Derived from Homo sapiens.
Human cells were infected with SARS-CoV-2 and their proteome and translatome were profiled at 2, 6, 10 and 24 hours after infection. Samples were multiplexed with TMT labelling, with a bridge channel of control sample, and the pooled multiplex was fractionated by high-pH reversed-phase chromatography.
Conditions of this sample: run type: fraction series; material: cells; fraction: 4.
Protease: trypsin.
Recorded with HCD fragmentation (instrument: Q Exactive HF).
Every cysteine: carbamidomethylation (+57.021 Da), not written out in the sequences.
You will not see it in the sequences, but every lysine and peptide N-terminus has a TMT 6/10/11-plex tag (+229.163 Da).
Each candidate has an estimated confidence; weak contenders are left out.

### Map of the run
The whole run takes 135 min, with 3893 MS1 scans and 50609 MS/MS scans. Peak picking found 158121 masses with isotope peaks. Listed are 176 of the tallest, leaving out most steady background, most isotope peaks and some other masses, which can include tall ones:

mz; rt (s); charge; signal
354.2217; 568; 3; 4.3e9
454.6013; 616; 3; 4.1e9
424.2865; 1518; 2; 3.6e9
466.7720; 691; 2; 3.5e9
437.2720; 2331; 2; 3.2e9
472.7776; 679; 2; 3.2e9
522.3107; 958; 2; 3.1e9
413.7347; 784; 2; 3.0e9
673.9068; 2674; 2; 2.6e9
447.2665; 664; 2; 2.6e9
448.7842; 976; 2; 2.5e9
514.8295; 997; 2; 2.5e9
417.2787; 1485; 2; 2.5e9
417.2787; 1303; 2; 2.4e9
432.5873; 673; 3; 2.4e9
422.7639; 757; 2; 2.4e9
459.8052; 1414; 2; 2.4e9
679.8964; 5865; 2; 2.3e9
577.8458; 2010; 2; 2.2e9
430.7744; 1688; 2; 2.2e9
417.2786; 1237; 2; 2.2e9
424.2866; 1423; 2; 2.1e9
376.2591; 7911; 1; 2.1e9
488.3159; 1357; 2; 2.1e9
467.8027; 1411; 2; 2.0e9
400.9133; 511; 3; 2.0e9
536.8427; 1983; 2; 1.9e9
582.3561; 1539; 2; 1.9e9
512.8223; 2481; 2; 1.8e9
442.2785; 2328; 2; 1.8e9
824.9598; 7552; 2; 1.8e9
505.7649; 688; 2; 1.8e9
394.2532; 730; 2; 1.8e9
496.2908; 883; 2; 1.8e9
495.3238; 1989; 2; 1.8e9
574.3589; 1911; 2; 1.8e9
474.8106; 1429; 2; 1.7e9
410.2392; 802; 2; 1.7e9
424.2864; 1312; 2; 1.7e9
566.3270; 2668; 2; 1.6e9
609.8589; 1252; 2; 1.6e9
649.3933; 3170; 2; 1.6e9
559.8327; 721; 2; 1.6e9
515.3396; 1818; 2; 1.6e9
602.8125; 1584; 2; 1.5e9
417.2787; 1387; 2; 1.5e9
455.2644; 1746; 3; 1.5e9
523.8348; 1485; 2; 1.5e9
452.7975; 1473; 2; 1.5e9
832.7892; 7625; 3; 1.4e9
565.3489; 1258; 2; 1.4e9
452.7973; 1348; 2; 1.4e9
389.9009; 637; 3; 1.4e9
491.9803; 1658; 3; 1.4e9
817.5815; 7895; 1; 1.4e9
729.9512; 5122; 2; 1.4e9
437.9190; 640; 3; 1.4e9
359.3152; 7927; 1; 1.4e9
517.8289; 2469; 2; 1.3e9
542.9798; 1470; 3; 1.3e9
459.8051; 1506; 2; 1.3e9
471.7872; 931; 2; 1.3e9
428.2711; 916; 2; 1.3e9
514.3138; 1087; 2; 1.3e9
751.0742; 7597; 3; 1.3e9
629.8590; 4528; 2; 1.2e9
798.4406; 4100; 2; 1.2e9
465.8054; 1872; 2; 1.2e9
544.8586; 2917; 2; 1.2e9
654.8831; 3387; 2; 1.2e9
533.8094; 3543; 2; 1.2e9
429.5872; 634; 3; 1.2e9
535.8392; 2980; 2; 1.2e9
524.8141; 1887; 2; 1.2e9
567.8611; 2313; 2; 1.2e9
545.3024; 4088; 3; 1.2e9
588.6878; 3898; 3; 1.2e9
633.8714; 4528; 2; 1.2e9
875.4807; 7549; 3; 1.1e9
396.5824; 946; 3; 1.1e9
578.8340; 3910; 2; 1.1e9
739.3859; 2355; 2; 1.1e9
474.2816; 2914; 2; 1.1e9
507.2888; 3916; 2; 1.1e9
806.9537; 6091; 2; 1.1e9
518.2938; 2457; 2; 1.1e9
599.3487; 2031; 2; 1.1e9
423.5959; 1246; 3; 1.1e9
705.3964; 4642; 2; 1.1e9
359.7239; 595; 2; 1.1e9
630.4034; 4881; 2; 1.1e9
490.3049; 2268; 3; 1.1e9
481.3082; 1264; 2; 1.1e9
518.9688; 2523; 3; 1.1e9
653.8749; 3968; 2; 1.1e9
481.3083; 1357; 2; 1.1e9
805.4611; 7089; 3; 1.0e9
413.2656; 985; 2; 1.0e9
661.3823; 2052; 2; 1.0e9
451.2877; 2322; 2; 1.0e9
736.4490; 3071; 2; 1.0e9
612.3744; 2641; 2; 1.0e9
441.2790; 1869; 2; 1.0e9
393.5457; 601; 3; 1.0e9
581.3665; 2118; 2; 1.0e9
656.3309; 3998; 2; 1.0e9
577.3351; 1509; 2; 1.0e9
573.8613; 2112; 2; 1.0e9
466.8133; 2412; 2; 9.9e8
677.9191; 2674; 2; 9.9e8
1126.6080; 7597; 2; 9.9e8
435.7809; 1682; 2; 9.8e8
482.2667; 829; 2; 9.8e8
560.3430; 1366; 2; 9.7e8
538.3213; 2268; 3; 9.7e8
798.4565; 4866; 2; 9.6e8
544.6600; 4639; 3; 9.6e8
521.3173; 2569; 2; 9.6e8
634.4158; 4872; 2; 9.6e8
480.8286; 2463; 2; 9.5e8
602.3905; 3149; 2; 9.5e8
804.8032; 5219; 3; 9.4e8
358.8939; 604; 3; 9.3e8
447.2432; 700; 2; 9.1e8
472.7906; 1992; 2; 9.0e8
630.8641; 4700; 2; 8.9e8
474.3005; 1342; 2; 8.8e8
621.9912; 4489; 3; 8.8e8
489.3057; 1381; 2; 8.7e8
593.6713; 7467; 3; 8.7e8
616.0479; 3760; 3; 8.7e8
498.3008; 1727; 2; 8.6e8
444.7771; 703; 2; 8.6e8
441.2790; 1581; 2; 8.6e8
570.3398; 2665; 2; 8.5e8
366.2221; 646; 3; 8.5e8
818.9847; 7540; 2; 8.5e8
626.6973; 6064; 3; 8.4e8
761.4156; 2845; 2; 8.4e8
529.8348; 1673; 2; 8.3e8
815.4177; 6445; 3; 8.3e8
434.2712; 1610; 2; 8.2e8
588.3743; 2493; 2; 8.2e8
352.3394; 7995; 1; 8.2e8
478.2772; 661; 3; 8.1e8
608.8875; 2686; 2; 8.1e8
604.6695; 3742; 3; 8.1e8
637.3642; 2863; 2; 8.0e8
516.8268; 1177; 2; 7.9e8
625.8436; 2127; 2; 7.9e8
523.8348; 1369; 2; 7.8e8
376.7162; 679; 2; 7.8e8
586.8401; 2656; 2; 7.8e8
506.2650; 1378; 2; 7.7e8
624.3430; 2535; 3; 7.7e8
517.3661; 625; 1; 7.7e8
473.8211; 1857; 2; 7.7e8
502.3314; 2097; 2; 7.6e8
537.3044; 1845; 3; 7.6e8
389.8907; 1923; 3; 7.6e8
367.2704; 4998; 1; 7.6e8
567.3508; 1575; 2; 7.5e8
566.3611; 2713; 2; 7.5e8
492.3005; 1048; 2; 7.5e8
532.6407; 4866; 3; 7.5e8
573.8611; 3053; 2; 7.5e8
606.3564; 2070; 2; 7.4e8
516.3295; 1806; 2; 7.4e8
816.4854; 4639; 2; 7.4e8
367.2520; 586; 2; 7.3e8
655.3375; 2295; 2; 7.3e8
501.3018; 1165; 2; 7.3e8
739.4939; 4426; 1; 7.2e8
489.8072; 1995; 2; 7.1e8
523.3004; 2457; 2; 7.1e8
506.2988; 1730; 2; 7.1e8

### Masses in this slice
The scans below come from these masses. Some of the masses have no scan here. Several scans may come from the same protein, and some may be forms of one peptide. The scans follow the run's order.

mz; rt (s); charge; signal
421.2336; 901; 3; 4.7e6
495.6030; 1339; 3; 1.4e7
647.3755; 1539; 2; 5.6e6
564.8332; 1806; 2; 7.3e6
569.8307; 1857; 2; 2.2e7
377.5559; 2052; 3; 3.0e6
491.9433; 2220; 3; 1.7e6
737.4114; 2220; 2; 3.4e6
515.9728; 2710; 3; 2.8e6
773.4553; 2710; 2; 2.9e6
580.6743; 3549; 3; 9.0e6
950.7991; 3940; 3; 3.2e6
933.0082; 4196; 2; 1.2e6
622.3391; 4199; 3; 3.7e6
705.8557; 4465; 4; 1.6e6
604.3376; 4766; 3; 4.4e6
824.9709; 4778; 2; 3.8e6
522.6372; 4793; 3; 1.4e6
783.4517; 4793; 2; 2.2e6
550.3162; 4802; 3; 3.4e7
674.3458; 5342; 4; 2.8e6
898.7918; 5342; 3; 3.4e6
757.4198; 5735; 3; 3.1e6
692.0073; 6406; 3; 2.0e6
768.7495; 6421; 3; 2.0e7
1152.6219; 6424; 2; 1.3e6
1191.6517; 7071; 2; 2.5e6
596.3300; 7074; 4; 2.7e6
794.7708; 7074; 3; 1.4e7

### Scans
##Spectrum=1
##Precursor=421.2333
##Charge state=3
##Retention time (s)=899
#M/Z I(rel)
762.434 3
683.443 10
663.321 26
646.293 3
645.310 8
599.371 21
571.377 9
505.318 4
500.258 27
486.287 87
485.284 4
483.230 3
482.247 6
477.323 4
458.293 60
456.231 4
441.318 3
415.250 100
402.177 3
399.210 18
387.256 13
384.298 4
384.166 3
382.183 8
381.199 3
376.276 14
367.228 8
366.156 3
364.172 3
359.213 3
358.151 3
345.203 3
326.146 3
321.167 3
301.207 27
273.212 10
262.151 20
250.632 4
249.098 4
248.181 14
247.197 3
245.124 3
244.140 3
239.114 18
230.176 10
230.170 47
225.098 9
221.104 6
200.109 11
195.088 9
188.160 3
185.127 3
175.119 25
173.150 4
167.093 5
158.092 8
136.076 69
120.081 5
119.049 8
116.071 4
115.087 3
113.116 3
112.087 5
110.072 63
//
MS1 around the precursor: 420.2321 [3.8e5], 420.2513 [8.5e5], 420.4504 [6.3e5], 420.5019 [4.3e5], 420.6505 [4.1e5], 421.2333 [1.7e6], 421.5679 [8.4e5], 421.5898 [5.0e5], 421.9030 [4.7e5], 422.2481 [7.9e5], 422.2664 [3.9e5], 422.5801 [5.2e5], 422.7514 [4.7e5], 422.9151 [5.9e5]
Assigned peaks: immonium H 110.072, immonium R-NH3 112.087, immonium Y 136.076, y1-NH3 158.092, y1 175.119, AL internal 185.127, y3^2 200.109, TH-H2O internal 221.104, HS internal 225.098, tag ion 230.170, TH internal 239.114, y2-H2O 244.140, y2-NH3 245.124, y4^2 250.632, y2 262.151, a1 273.212, b1 301.207, y8^3 321.167, THS internal 326.146, y3-H2O 381.199, y3-NH3 382.183, YTH-H2O internal 384.166, a2 387.256, y3 399.210, YTH internal 402.177, b2 415.250, a3 458.293, y4-H2O 482.247, y4-NH3 483.230, b3 486.287, y4 500.258, a4 571.377, b4 599.371, y5-H2O 645.310, y5-NH3 646.293, y5 663.321, b5 762.434
Interpretation: ANALYTHSR, very high, 99%
Protein: Protein FAM83B (FAM83B, Q5T0W9)

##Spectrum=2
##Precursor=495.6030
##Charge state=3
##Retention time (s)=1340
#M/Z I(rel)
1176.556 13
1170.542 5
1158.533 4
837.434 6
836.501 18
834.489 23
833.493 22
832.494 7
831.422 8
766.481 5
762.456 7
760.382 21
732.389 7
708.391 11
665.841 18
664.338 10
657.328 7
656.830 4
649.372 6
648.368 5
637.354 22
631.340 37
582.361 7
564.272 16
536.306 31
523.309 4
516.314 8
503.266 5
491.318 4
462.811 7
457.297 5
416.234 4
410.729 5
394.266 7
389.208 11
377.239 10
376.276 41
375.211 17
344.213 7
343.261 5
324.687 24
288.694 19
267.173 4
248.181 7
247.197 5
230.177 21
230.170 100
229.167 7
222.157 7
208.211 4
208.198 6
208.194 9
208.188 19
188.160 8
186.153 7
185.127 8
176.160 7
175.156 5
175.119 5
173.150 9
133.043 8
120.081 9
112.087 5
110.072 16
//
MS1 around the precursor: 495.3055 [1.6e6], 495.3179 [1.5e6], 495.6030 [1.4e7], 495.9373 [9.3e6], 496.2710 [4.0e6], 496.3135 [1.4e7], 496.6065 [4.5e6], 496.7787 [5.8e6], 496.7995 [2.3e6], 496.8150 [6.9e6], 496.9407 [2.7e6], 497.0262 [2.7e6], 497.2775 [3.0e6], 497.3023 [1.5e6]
Assigned peaks: immonium R-NH3 112.087, immonium F 120.081, immonium C(cam) 133.043, tag ion 230.170, b2^2 267.173, b3^2 324.687, y1 376.276, b1 377.239, b4^2 389.208, b2-NH3 516.314, y2 536.306, b3-NH3 631.340, y3 637.354, b3 648.368, y4 708.391, b4-NH3 760.382, b5-NH3 831.422, y5 837.434
Interpretation: FRDEATCK, very high, 99%
Protein: Epidermal growth factor receptor (EGFR, P00533)

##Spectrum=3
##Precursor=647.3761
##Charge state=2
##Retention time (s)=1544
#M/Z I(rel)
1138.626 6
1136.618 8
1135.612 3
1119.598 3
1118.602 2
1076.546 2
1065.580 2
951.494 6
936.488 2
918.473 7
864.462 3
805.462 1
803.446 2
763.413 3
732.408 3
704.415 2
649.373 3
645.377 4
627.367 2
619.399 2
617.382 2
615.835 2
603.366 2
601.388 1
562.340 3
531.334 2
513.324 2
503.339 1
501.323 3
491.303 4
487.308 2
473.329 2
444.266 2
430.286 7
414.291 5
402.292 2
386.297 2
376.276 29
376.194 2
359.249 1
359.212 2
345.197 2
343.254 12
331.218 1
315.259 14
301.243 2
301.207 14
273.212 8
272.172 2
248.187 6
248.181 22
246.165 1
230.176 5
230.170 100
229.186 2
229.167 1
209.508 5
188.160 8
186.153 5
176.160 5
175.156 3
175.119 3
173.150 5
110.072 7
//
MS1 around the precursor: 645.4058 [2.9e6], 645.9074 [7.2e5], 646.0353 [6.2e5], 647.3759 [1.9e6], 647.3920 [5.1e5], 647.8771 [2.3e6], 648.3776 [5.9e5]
Assigned peaks: tag ion 230.170, a1 315.259, b1 343.254, y1-NH3 359.249, y1 376.276, a2 402.292, b2 430.286, y2 491.303, a3 503.339, b3-H2O 513.324, b3 531.334, y3 562.340, a4 617.382, b4-H2O 627.367, b4 645.377, y4 649.373, a5 704.415, b5 732.408, y5 763.413, b6 803.446, y6 864.462, b7 918.473, y7 951.494
Interpretation: LSTNSADK, very high, 99%
Protein: Amino acid transporter heavy chain SLC3A1 (SLC3A1, Q07837)

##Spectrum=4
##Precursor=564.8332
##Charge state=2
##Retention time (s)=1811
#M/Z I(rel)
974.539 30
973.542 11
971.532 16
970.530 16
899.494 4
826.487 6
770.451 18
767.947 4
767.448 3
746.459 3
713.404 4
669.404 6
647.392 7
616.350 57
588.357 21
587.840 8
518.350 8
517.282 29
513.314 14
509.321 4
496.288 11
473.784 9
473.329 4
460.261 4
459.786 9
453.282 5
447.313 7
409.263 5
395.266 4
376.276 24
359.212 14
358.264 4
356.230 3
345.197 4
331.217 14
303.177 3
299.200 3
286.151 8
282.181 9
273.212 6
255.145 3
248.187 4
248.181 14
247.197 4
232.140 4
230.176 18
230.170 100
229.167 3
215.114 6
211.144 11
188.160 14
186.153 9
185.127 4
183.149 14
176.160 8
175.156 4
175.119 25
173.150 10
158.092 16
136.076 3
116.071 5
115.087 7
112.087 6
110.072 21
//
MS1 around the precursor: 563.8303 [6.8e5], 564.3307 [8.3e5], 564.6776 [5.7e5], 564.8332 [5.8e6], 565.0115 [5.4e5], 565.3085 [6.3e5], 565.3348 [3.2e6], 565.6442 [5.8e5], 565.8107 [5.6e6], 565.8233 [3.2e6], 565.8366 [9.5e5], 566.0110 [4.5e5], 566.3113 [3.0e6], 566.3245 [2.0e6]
Assigned peaks: immonium R-NH3 112.087, y1-NH3 158.092, y1 175.119, y2-NH3 215.114, tag ion 230.170, y2 232.140, PIA internal 282.181, y3-NH3 286.151, y3 303.177, a1 331.217, b1 359.212, b2 460.261, y5-NH3 496.288, y5 513.314, b3 517.282, a4 588.357, b4 616.350, y7 669.404, b5 713.404, y8 770.451, b6 826.487
Interpretation: ETGVPIAGR, very high, 99%
Protein: C-1-tetrahydrofolate synthase, cytoplasmic (MTHFD1, P11586)

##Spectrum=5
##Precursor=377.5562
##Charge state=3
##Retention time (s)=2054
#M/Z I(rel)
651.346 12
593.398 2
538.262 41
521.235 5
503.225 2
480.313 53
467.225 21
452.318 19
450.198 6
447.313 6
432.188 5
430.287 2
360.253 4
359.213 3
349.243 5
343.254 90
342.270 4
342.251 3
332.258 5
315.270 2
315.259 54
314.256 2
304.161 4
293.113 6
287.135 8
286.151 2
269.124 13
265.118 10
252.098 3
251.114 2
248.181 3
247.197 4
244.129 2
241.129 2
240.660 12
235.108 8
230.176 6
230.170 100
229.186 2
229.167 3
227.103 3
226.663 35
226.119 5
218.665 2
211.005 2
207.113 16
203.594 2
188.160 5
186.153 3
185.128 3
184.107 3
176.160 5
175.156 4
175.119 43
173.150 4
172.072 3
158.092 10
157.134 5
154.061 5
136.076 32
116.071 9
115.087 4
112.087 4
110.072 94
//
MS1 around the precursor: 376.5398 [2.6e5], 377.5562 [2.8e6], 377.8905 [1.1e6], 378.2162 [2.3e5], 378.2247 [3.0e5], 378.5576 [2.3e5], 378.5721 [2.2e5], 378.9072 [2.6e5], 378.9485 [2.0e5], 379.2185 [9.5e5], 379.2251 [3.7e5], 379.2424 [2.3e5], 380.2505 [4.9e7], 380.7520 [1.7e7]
Assigned peaks: immonium H 110.072, immonium R-NH3 112.087, immonium Y 136.076, LA-CO internal 157.134, y1-NH3 158.092, y1 175.119, LA internal 185.128, AY-CO internal 207.113, tag ion 230.170, AY internal 235.108, b2^2 240.660, YE-CO internal 265.118, y2-H2O 286.151, y2-NH3 287.135, YE internal 293.113, y2 304.161, a1 315.259, b1 343.254, y3-NH3 450.198, a2 452.318, y3 467.225, b2 480.313, y4-NH3 521.235, y4 538.262, b3 593.398, y5 651.346
Interpretation: IHLAYER, very high, 99%
Protein: E3 ubiquitin-protein ligase RNF128 (RNF128, Q8TEB7)

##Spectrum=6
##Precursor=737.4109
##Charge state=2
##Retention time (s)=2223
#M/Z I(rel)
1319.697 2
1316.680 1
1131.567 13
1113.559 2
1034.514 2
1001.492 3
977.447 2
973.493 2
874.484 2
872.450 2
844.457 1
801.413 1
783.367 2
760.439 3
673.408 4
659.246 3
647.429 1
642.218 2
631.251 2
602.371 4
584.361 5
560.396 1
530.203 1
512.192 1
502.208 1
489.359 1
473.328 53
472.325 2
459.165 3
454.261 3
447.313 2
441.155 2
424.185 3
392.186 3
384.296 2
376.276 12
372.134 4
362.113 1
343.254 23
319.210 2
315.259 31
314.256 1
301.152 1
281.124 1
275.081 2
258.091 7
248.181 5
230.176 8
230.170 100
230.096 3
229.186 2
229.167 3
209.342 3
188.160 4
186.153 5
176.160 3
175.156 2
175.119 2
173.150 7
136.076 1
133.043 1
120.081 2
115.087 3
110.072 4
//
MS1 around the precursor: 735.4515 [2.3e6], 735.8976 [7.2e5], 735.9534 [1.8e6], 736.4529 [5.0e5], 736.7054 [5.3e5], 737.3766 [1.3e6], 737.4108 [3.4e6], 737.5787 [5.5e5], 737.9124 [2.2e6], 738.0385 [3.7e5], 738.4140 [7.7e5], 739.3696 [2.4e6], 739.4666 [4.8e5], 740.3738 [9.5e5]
Assigned peaks: immonium C(cam) 133.043, PC-CO internal 230.096, tag ion 230.170, PC internal 258.091, CN internal 275.081, a1 315.259, b1 343.254, CNS internal 362.113, PCN internal 372.134, y1 376.276, PCNS internal 459.165, y2 473.328, PCNSA internal 530.203, y3-H2O 584.361, y3 602.371, PCNSAE internal 659.246, y4 673.408, y5 760.439, b5 801.413, a6 844.457, b6 872.450, y6 874.484, a7 973.493, b7 1001.492, y7 1034.514, y8-H2O 1113.559, y8 1131.567
Interpretation: IPCNSAEPK, very high, 99%
Protein: Chromosome alignment-maintaining phosphoprotein 1 (CHAMP1, Q96JM3)

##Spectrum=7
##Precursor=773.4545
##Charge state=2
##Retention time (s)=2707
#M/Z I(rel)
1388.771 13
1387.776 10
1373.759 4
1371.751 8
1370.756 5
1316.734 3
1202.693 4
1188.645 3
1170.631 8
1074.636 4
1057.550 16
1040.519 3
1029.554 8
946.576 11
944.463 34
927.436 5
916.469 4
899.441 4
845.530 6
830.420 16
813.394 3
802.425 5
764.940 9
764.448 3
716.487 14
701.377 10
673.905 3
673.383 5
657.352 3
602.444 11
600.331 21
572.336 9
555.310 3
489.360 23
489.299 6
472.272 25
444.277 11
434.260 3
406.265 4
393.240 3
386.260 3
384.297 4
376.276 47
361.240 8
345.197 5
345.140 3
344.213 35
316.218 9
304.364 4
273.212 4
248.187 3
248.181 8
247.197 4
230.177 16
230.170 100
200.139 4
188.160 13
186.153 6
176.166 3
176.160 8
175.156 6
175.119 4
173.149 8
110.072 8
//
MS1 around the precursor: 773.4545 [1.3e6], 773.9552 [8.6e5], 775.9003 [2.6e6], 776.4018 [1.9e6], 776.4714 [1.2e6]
Assigned peaks: tag ion 230.170, a1 316.218, b1 344.213, TEN internal 345.140, y1 376.276, a2 444.277, b2 472.272, y2 489.360, a3 572.336, b3 600.331, y3 602.444, a4 673.383, b4 701.377, y4 716.487, precursor-H2O^2 764.448, precursor-NH3^2 764.940, a5 802.425, b5-NH3 813.394, b5 830.420, y5 845.530, a6 916.469, b6-NH3 927.436, b6 944.463, y6 946.576, a7 1029.554, b7-NH3 1040.519, b7 1057.550, y7 1074.636, b8 1170.631, y8 1202.693
Interpretation: NQQTENLLK, very high, 99%
Protein: Protein FAM83B (FAM83B, Q5T0W9)

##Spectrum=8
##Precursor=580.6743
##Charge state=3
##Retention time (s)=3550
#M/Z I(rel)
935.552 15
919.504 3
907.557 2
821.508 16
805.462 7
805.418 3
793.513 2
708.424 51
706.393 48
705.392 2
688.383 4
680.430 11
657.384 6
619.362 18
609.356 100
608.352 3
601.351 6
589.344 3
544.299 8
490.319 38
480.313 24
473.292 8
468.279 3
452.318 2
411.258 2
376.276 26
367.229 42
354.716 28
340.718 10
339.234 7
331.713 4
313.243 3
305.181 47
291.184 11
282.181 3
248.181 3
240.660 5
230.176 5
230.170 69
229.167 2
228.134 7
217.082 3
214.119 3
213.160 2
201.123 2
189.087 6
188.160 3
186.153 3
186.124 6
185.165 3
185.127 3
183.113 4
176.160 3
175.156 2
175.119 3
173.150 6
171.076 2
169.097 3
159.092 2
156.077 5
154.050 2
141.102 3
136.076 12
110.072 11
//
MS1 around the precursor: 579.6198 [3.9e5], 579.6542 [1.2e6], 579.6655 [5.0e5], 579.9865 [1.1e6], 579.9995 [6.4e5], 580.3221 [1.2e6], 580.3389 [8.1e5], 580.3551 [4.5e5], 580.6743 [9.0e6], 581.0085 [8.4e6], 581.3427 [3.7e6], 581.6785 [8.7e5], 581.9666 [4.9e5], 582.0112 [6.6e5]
Assigned peaks: immonium H 110.072, VL-CO internal 185.165, NV-CO internal 186.124, SE-CO internal 189.087, VL internal 213.160, NV internal 214.119, SE internal 217.082, LN internal 228.134, tag ion 230.170, b2^2 240.660, b3^2 305.181, a1 339.234, b4^2 354.716, b1 367.229, y1 376.276, b5^2 411.258, a2 452.318, b6^2 468.279, y2-NH3 473.292, b2 480.313, y2 490.319, y3-H2O 601.351, b3 609.356, y3 619.362, a4 680.430, y4-H2O 688.383, y4 706.393, b4 708.424, a5 793.513, y5 805.462, b5 821.508, a6 907.557, y6 919.504, b6 935.552
Interpretation: HLEVLNVSENK, very high, 99%
Protein: Tubulin-specific chaperone E (TBCE, Q15813)

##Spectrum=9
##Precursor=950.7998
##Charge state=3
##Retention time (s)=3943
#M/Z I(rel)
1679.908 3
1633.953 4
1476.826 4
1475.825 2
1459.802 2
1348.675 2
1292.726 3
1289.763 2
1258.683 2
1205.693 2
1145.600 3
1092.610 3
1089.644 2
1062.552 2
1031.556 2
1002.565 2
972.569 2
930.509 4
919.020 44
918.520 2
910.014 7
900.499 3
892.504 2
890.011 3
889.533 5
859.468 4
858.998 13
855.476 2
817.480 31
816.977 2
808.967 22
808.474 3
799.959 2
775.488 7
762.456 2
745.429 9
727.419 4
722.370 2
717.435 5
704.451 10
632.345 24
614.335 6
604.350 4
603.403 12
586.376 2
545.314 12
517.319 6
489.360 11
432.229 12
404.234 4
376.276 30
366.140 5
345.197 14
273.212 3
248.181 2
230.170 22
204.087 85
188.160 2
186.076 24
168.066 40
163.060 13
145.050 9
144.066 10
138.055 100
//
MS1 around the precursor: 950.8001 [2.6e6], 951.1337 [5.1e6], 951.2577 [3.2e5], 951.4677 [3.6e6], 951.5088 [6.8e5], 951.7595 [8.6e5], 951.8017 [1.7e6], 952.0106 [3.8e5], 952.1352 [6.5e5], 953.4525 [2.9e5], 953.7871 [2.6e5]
Assigned peaks: oxonium HexNAc fragment 138.055, oxonium HexNAc fragment 144.066, oxonium HexNAc-2H2O 168.066, oxonium HexNAc-H2O 186.076, oxonium HexNAc 204.087, tag ion 230.170, b1 345.197, oxonium HexHexNAc 366.140, y1 376.276, a2 404.234, b2 432.229, y2 489.360, a3 517.319, b3 545.314, y3-NH3 586.376, y3 603.403, a4 604.350, b4-H2O 614.335, b4 632.345, y4 704.451, a5 717.435, b5-H2O 727.419, b5 745.429, y5 775.488, Y0^2 817.480, b6 859.468, y6 889.533, Y1^2 919.020, b7 930.509, b8 1031.556, y8 1089.644, b9 1145.600, b10 1258.683, y10 1289.763, Y0 1633.953
Interpretation: DSLSIN[Glycan:HexNAc2Hex5]ATNIK, high, 90%
Protein: Epidermal growth factor receptor (EGFR, P00533)

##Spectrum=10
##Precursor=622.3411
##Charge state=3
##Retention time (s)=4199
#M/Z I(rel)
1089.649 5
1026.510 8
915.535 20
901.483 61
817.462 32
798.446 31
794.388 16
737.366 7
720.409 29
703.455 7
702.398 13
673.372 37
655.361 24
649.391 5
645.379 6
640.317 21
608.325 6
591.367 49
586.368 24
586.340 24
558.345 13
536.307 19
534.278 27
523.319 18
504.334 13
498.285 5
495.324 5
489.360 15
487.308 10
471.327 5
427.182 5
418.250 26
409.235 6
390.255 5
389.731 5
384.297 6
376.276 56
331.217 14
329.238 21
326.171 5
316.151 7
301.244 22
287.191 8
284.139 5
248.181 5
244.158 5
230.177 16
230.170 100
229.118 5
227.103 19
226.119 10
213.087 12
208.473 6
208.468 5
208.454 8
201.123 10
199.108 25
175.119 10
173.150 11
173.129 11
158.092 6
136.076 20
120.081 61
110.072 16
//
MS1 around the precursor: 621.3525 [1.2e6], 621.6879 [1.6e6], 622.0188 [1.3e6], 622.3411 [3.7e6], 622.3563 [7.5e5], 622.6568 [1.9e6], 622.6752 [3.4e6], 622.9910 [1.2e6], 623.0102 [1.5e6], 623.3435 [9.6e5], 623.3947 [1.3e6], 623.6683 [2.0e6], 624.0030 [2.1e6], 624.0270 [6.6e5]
Assigned peaks: immonium F 120.081, SL-CO internal 173.129, PE-CO internal 199.108, SL internal 201.123, PE internal 227.103, LD internal 229.118, tag ion 230.170, y2-NH3^2 244.158, SLD internal 316.151, b1 331.217, y1 376.276, a2 390.255, y5^2 409.235, b2 418.250, a3 487.308, y2 504.334, a4 558.345, b4 586.340, y3 591.367, a5 645.379, b5-H2O 655.361, b5 673.372, y4-H2O 702.398, y4 720.409, y5 817.462, b7 901.483
Interpretation: TSPASLDFPESQK, very high, 99%
Protein: Chromosome alignment-maintaining phosphoprotein 1 (CHAMP1, Q96JM3)

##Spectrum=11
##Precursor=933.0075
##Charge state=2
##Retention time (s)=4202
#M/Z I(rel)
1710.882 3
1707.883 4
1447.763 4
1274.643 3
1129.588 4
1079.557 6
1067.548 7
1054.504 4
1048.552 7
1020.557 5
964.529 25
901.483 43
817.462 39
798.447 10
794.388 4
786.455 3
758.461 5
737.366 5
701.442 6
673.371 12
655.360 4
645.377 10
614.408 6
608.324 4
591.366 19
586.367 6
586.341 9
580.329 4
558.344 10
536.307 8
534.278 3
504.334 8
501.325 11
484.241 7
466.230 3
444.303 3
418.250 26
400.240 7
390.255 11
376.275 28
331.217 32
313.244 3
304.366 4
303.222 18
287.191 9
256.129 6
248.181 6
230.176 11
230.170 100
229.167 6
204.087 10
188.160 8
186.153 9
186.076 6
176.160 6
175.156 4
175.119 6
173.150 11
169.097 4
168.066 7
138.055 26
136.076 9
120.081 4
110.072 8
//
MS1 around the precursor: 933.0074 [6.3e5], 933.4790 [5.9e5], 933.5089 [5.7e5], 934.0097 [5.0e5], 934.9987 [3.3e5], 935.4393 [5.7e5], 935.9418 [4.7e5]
The same neutral mass as scan 10, in a different charge state and at about the same time. Recurring here: scan 10's b2, b4, b5, b7, y1, y2, y3 and y5.
Assigned peaks: immonium F 120.081, PA internal 169.097, tag ion 230.170, SPA internal 256.129, a1 303.222, b1 331.217, y1 376.275, a2 390.255, b2-H2O 400.240, b2 418.250, PASLD internal 484.241, y2 504.334, a4 558.344, b4 586.341, y3 591.366, a5 645.377, b5-H2O 655.360, b5 673.371, a6 758.461, b6 786.455, y5 817.462, b7 901.483, y6 964.529, a8 1020.557, b8 1048.552, y7 1079.557, b10 1274.643, y11 1447.763
Interpretation: TSPASLDFPESQK, very high, 99%
Protein: Chromosome alignment-maintaining phosphoprotein 1 (CHAMP1, Q96JM3)

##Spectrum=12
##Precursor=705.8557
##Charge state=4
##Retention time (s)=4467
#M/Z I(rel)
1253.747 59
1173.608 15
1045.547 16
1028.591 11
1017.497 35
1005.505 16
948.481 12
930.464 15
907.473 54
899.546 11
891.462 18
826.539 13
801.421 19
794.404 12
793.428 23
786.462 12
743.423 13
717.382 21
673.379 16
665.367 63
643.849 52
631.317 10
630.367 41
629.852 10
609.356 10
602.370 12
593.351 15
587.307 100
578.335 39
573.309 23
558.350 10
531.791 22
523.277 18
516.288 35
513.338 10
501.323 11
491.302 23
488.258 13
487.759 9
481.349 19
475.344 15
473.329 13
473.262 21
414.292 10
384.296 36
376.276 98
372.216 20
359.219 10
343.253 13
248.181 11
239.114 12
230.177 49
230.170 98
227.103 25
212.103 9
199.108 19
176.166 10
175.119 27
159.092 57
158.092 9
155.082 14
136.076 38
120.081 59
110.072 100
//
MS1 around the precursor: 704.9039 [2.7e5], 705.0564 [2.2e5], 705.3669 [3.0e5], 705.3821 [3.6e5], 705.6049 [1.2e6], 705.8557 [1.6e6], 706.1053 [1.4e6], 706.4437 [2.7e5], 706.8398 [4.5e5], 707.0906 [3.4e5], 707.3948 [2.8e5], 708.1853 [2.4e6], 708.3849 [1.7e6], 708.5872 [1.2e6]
Assigned peaks: immonium H 110.072, immonium F 120.081, y1-NH3 158.092, y1 175.119, tag ion 230.170, b4^2 372.216, b2-H2O 481.349, b7^2 487.759, b7^2 iso1 488.258, y4 516.288, b8^2 523.277, b9^2 587.307, y5 631.317, b10^2 643.849, b11^2 717.382, b4 743.423, y7 801.421, y8 930.464, y9 1017.497, b8 1045.547, b9 1173.608
Interpretation: RLEDSGSAQLFMTHSEGIDLNNR at M+1, very high, 98%
Protein: A-kinase anchor protein 10, mitochondrial (AKAP10, O43572)

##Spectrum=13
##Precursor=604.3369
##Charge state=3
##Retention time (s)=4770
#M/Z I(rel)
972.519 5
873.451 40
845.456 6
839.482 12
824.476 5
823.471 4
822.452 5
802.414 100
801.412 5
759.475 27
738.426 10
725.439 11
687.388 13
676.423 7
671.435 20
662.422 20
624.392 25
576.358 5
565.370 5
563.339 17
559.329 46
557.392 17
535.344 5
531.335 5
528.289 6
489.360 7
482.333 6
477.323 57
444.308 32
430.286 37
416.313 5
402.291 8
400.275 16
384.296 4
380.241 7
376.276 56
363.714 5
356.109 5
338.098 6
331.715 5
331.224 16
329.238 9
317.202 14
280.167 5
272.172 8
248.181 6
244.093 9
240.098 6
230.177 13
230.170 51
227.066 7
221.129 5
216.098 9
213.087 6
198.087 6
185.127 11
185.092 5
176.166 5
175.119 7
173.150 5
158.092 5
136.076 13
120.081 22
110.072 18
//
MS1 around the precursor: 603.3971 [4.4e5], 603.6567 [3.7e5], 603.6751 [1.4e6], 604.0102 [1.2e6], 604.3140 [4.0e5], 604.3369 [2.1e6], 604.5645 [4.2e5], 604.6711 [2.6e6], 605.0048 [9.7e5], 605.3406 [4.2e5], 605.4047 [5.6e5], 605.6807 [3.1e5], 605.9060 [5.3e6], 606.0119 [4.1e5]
Assigned peaks: immonium F 120.081, NT-H2O internal 198.087, NT internal 216.098, tag ion 230.170, QD internal 244.093, b1 317.202, y1 376.276, a2 402.291, b2 430.286, y2 477.323, a3 531.335, b3 559.329, y3 624.392, b4 687.388, y4 725.439, b5 802.414, y5-NH3 822.452, y5 839.482, a6 845.456, b6 873.451, b7 972.519
Interpretation: SIEQDAVNTFTK, very high, 99%
Protein: A-kinase anchor protein 10, mitochondrial (AKAP10, O43572)

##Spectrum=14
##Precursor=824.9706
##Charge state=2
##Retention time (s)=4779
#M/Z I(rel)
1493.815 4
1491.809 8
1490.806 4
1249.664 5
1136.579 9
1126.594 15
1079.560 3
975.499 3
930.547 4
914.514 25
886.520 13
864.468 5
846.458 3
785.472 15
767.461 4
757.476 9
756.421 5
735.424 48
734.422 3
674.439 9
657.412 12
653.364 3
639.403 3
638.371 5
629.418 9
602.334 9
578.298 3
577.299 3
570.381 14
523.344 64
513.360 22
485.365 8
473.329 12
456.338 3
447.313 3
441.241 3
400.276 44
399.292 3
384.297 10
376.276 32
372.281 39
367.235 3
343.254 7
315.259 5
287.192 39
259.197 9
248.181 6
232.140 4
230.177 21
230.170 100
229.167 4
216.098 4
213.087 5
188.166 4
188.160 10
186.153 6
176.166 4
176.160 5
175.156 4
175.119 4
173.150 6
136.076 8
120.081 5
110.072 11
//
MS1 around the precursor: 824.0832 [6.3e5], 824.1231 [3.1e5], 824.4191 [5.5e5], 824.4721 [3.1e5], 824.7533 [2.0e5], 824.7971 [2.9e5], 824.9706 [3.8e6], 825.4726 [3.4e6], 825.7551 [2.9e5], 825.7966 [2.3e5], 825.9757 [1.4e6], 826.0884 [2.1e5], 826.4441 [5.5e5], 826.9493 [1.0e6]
Assigned peaks: immonium F 120.081, PD internal 213.087, SQ internal 216.098, tag ion 230.170, a1 259.197, b1 287.192, a2 372.281, y1 376.276, b2 400.276, a3 485.365, b3 513.360, y2 523.344, b4 570.381, a5 629.418, y3 638.371, b5-H2O 639.403, b5 657.412, y4 735.424, a6 757.476, b6-H2O 767.461, b6 785.472, y5-H2O 846.458, y5 864.468, a7 886.520, b7 914.514, y6-NH3 975.499, y7 1079.560, b9 1126.594, y8 1136.579, y9 1249.664
Interpretation: GILGSQEPDFK, very high, 99%
Protein: Amino acid transporter heavy chain SLC3A1 (SLC3A1, Q07837)

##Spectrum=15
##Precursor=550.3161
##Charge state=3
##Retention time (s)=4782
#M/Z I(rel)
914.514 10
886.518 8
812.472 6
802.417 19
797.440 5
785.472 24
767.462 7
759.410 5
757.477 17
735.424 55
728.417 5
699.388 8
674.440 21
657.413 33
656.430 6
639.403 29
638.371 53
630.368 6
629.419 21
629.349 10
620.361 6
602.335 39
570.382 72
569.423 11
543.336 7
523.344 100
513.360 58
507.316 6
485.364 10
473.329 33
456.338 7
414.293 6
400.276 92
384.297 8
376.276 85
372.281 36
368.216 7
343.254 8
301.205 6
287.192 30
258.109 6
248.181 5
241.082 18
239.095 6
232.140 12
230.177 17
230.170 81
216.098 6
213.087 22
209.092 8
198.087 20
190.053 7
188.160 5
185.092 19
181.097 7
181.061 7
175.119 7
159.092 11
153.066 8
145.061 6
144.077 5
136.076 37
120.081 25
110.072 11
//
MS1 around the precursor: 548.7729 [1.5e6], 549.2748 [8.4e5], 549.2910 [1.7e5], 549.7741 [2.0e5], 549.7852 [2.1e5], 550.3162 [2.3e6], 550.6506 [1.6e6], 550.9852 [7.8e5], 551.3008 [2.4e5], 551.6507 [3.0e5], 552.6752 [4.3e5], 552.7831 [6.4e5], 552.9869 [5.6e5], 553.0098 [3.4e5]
The same neutral mass as scan 14, at another charge and at about the same time. Recurring here: that scan's b4, b5, b6, b7, y1, y2, y3 and y4.
Assigned peaks: immonium F 120.081, GS internal 145.061, PD-CO internal 185.092, SQ-H2O internal 198.087, PD internal 213.087, SQ internal 216.098, tag ion 230.170, QE internal 258.109, b1 287.192, y4^2 368.216, a2 372.281, y1 376.276, b2 400.276, a3 485.364, b3 513.360, y2 523.344, b4 570.382, y3-H2O 620.361, a5 629.419, y3 638.371, b5-H2O 639.403, b5 657.413, y4 735.424, a6 757.477, b6-H2O 767.462, b6 785.472, a7 886.518, b7 914.514
Interpretation: GILGSQEPDFK, very high, 99%
Protein: Amino acid transporter heavy chain SLC3A1 (SLC3A1, Q07837)

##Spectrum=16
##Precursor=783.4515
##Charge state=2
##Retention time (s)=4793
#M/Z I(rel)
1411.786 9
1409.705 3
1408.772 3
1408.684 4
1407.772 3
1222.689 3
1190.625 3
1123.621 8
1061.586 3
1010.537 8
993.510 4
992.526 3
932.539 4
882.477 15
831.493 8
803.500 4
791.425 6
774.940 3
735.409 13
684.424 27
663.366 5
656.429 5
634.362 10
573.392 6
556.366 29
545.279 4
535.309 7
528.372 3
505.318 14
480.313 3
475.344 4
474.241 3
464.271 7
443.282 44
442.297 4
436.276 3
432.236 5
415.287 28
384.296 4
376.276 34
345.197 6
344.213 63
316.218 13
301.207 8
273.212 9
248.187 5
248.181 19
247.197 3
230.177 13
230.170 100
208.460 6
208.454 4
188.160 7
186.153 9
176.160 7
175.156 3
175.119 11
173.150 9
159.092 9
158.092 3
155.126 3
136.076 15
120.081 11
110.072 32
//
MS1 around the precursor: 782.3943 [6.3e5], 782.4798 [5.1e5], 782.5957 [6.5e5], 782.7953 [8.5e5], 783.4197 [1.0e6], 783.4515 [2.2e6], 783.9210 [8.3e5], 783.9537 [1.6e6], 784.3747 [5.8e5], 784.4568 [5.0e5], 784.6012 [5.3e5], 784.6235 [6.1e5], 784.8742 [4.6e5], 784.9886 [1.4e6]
Assigned peaks: immonium F 120.081, tag ion 230.170, a1 316.218, b1 344.213, y1 376.276, a2 415.287, b2 443.282, y2 505.318, a3 528.372, b3 556.366, y3 634.362, a4 656.429, b4 684.424, y4 735.409, precursor-NH3^2 774.940, a5 803.500, b5 831.493, y5 882.477, b6 932.539, y6-H2O 992.526, y6-NH3 993.510, y6 1010.537, b7 1061.586, y7 1123.621, b8 1190.625, y8 1222.689
Interpretation: NVLQFTEEK, very high, 99%
Protein: Chromosome alignment-maintaining phosphoprotein 1 (CHAMP1, Q96JM3)

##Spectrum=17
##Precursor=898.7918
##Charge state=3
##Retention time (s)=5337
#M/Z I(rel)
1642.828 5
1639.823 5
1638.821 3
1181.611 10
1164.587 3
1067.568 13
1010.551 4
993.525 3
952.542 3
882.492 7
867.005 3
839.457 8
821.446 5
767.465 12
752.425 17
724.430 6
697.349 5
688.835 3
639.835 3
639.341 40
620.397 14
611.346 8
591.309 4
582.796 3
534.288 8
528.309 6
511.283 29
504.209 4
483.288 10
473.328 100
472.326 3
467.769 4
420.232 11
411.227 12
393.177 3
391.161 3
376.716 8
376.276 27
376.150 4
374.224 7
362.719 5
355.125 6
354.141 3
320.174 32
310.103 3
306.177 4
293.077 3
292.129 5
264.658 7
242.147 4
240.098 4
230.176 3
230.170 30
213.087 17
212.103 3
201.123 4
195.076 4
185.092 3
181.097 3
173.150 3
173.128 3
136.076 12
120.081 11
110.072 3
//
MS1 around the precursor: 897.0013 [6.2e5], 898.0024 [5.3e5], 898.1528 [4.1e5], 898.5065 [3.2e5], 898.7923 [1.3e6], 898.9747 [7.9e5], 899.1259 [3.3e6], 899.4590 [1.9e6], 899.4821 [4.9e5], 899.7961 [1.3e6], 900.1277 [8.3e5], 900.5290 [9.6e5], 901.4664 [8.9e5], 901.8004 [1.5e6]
Assigned peaks: immonium H 110.072, immonium F 120.081, immonium Y 136.076, IS-CO internal 173.128, PD-CO internal 185.092, IS internal 201.123, NP internal 212.103, PD internal 213.087, tag ion 230.170, YQ internal 292.129, b4^2 320.174, b2 374.224, PDY internal 376.150, y1 376.276, b5^2 376.716, QDF internal 391.161, b6-H2O^2 411.227, b6^2 420.232, b7-H2O^2 467.769, y2 473.328, a3 483.288, PDYQ internal 504.209, b3 511.283, b8^2 534.288, b9-NH3^2 582.796, b9^2 591.309, a4 611.346, y3 620.397, b4 639.341, b10^2 639.835, b11-NH3^2 688.835, b11^2 697.349, a5 724.430, b5 752.425, y4 767.465, b6-H2O 821.446, b6 839.457, y5 882.492, b7 952.542, y6-NH3 993.525, y6 1010.551, b8 1067.568, b9-NH3 1164.587, b9 1181.611
Interpretation: GSHQISLDNPDYQQDFFPK, very high, 99%
Protein: Epidermal growth factor receptor (EGFR, P00533)

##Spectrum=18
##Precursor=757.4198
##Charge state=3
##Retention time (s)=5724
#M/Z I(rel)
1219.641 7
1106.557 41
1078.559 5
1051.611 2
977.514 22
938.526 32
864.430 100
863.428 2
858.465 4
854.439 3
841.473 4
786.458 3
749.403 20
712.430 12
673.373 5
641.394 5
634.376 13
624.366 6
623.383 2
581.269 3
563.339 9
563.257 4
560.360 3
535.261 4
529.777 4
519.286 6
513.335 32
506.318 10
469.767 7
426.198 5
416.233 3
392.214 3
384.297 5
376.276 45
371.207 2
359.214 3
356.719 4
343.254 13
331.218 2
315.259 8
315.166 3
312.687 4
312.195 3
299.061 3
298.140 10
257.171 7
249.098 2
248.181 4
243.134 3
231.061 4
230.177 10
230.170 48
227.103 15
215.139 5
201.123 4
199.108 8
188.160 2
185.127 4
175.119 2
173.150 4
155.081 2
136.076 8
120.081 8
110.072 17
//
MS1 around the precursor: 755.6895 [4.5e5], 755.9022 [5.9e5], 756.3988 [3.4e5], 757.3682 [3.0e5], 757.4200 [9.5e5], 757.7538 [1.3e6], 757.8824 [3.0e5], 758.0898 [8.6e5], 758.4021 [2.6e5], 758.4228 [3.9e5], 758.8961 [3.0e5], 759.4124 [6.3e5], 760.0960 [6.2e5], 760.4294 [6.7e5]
Assigned peaks: immonium H 110.072, immonium Y 136.076, PE-CO internal 199.108, IE-CO internal 215.139, PE internal 227.103, tag ion 230.170, DD internal 231.061, IE internal 243.134, y2^2 257.171, PEA internal 298.140, y3-NH3^2 312.687, a1 315.259, b1 343.254, y4^2 356.719, y1 376.276, PEAQ internal 426.198, y6^2 469.767, b2 506.318, y2 513.335, PEAQH internal 563.257, b3 563.339, y3-H2O 623.383, y3-NH3 624.366, b4 634.376, y3 641.394, y4 712.430, b5 749.403, y5 841.473, b6 864.430, y6 938.526, b7 977.514, y7 1051.611, a8 1078.559, b8 1106.557, b9 1219.641
Interpretation: IYGADDIELLPEAQHK, very high, 99%
Protein: C-1-tetrahydrofolate synthase, cytoplasmic (MTHFD1, P11586)

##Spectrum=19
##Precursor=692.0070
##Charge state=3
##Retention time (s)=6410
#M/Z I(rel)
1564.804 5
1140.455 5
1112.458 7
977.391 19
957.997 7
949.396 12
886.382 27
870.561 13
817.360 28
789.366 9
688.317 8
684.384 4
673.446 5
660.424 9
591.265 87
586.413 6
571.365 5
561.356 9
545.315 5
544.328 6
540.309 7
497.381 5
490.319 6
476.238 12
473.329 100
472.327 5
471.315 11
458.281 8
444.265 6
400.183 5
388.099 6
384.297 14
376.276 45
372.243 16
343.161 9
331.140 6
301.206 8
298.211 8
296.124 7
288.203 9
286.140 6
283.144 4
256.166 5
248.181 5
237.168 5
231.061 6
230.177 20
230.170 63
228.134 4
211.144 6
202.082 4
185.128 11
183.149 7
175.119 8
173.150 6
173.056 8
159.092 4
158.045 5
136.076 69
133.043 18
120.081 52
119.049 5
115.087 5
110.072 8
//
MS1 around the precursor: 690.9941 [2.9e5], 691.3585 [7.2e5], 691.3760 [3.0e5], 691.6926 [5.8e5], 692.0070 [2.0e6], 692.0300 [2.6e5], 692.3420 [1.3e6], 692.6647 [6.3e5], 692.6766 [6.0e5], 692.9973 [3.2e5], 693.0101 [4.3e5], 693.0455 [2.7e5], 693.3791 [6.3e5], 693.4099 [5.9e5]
Assigned peaks: immonium F 120.081, immonium C(cam) 133.043, immonium Y 136.076, LP-CO internal 183.149, NS internal 202.082, LP internal 211.144, tag ion 230.170, DD internal 231.061, y2^2 237.168, y1 376.276, y2 473.329, b2 476.238, y7-H2O^2 540.309, y3 586.413, b3 591.265, y4 673.446, b4 688.317, a5 789.366, b5 817.360, a6 949.396, b6 977.391, a7 1112.458, b7 1140.455
Interpretation: MDDPECYFNSLPK, very high, 99%
Protein: Kynurenine--oxoglutarate transaminase 3 (KYAT3, Q6YP21)

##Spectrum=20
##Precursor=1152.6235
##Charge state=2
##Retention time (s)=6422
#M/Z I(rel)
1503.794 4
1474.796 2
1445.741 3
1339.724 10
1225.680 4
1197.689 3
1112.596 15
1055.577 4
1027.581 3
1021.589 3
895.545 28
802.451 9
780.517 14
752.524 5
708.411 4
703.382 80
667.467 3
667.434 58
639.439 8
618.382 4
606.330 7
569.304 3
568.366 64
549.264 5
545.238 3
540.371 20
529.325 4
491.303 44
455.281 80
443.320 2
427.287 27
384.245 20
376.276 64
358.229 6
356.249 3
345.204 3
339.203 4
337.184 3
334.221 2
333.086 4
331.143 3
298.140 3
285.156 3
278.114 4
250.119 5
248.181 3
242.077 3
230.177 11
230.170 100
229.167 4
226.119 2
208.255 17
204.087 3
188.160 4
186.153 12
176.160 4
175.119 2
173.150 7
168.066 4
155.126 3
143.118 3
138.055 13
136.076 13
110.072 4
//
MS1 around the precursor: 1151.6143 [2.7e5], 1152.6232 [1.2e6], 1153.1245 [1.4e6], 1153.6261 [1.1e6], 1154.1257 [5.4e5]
Assigned peaks: immonium Y 136.076, tag ion 230.170, NY-CO internal 250.119, NY internal 278.114, GIN internal 285.156, CGI internal 331.143, DCG internal 333.086, a2 356.249, y1 376.276, b2 384.245, a3 427.287, b3 455.281, y2 491.303, a4 540.371, b4 568.366, y3 606.330, a5 639.439, b5 667.434, y4 703.382, a6 752.524, b6 780.517, y5 802.451, b7 895.545, a8 1027.581, b8 1055.577, b9 1112.596, a10 1197.689, b10 1225.680, b11 1339.724
Interpretation: PGAIVIDCGINYVPDDK, very high, 99%
Protein: C-1-tetrahydrofolate synthase, cytoplasmic (MTHFD1, P11586)

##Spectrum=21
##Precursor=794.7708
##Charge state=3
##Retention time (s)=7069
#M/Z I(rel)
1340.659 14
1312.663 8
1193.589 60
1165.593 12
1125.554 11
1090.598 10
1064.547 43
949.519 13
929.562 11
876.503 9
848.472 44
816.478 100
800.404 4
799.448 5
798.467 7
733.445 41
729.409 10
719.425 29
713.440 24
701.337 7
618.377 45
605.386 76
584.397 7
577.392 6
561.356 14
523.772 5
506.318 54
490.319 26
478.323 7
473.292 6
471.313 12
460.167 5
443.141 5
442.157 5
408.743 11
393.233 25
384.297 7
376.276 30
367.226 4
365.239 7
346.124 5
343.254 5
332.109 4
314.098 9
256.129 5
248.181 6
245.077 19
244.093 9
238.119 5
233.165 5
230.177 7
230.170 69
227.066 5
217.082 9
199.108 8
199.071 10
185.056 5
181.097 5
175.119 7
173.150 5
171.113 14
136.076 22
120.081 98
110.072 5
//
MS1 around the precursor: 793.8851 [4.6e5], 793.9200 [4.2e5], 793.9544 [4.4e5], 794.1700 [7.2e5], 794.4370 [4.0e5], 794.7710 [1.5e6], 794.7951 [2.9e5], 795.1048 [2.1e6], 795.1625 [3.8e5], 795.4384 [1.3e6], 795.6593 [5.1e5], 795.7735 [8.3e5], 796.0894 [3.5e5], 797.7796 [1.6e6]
Assigned peaks: immonium F 120.081, immonium Y 136.076, PT-CO internal 171.113, PT-H2O internal 181.097, DT-H2O internal 199.071, PT internal 199.108, DT internal 217.082, DE-H2O internal 227.066, tag ion 230.170, PTG-H2O internal 238.119, QD internal 244.093, DE internal 245.077, PTG internal 256.129, DTD-H2O internal 314.098, DTD internal 332.109, TDE internal 346.124, a1 365.239, y1 376.276, b1 393.233, y6^2 408.743, QDTD internal 460.167, y2-NH3 473.292, a2 478.323, y2 490.319, b2 506.318, y3 561.356, a3 577.392, b3 605.386, y4 618.377, y5 719.425, b4 733.445, y6-H2O 798.467, y6-NH3 799.448, y6 816.478, b5 848.472, y7 929.562, b6 949.519, b7 1064.547, a8 1165.593, b8 1193.589, a9 1312.663, b9 1340.659
Interpretation: YLVQDTDEFILPTGANK, very high, 99%
Protein: Mitochondrial import inner membrane translocase subunit Tim23 (TIMM23, O14925) (or a close relative)

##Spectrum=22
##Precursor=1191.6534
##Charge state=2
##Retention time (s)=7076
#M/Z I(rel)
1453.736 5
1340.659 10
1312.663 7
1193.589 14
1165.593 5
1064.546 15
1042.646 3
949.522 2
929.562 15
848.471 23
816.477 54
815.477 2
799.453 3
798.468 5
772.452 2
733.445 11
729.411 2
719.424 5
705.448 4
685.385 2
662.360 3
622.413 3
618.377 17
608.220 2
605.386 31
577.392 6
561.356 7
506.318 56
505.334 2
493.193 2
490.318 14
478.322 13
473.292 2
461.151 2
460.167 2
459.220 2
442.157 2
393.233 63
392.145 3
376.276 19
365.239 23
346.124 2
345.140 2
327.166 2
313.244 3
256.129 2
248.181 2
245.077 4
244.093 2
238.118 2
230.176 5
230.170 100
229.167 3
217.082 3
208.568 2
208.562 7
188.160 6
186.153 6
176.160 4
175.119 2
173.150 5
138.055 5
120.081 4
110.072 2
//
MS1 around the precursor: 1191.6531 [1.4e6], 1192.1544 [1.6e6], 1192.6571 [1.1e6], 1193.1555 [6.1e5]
The same neutral mass as scan 21, at another charge and at about the same time. Recurring here: that scan's b9, y1, y2, y3, y4, y5, y6 and y7.
Assigned peaks: immonium F 120.081, DT internal 217.082, tag ion 230.170, PTG-H2O internal 238.118, QD internal 244.093, DE internal 245.077, PTG internal 256.129, PTGA internal 327.166, QDT internal 345.140, TDE internal 346.124, a1 365.239, y1 376.276, DEF internal 392.145, b1 393.233, QDTD internal 460.167, DTDE internal 461.151, y2-NH3 473.292, a2 478.322, y2 490.318, TDEF internal 493.193, b2 506.318, y3 561.356, a3 577.392, b3 605.386, y4 618.377, a4 705.448, y5 719.424, b4 733.445, y6-H2O 798.468, y6-NH3 799.453, y6 816.477, b5 848.471, y7 929.562, b6 949.522, y8 1042.646, b7 1064.546, a8 1165.593, b8 1193.589, a9 1312.663, b9 1340.659, b10 1453.736
Interpretation: YLVQDTDEFILPTGANK, very high, 99%
Protein: Mitochondrial import inner membrane translocase subunit Tim23 (TIMM23, O14925) (or a close relative)

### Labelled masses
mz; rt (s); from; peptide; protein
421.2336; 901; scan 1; ANALYTHSR; FAM83B
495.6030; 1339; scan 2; FRDEATCK; EGFR
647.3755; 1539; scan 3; LSTNSADK; SLC3A1
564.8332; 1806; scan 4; ETGVPIAGR; MTHFD1
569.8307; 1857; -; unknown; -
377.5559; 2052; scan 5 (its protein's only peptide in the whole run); IHLAYER; RNF128 (rests on one peptide)
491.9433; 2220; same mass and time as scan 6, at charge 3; IPCNSAEPK; CHAMP1
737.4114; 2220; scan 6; IPCNSAEPK; CHAMP1
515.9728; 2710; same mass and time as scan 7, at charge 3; NQQTENLLK; FAM83B
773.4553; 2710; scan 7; NQQTENLLK; FAM83B
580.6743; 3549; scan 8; HLEVLNVSENK; TBCE
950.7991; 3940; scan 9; DSLSIN[Glycan:HexNAc2Hex5]ATNIK; EGFR
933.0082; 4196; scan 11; TSPASLDFPESQK; CHAMP1
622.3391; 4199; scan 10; TSPASLDFPESQK; CHAMP1
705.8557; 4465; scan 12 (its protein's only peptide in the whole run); RLEDSGSAQLFMTHSEGIDLNNR at M+1; AKAP10 (rests on one peptide)
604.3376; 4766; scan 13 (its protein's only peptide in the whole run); SIEQDAVNTFTK; AKAP10 (rests on one peptide)
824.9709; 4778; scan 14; GILGSQEPDFK; SLC3A1
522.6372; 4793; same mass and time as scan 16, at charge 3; NVLQFTEEK; CHAMP1
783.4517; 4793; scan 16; NVLQFTEEK; CHAMP1
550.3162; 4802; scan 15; GILGSQEPDFK; SLC3A1
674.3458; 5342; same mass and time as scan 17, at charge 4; GSHQISLDNPDYQQDFFPK; EGFR
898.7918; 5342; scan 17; GSHQISLDNPDYQQDFFPK; EGFR
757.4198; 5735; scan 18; IYGADDIELLPEAQHK; MTHFD1
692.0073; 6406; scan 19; MDDPECYFNSLPK; KYAT3
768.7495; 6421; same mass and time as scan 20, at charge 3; PGAIVIDCGINYVPDDK; MTHFD1
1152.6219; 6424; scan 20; PGAIVIDCGINYVPDDK; MTHFD1
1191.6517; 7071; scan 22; YLVQDTDEFILPTGANK; TIMM23 (or a close relative)
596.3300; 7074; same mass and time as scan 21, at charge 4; YLVQDTDEFILPTGANK; TIMM23 (or a close relative)
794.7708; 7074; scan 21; YLVQDTDEFILPTGANK; TIMM23 (or a close relative)

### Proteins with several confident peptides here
- Scans 1 and 7: 2 peptides of Protein FAM83B (FAM83B, Q5T0W9). These scans cover residues 531-539 and 653-661 of its 1011 residues.
- Scans 2, 9 and 17: 3 peptides of Epidermal growth factor receptor (EGFR, P00533). These scans cover residues 254-261, 347-357 and 1161-1179 of its 1210 residues.
- Scans 3, 14 and 15: 2 peptides of Amino acid transporter heavy chain SLC3A1 (SLC3A1, Q07837). These scans cover residues 50-60 and 622-629 of its 685 residues.
- Scans 4, 18 and 20: 3 peptides of C-1-tetrahydrofolate synthase, cytoplasmic (MTHFD1, P11586). These scans cover residues 158-166, 229-245 and 833-848 of its 935 residues.
- Scans 6, 10, 11 and 16: 3 peptides of Chromosome alignment-maintaining phosphoprotein 1 (CHAMP1, Q96JM3). These scans cover residues 117-125, 458-470 and 681-689 of its 812 residues.
- Scans 12 and 13: 2 peptides of A-kinase anchor protein 10, mitochondrial (AKAP10, O43572). These scans cover residues 206-228 and 293-304 of its 662 residues.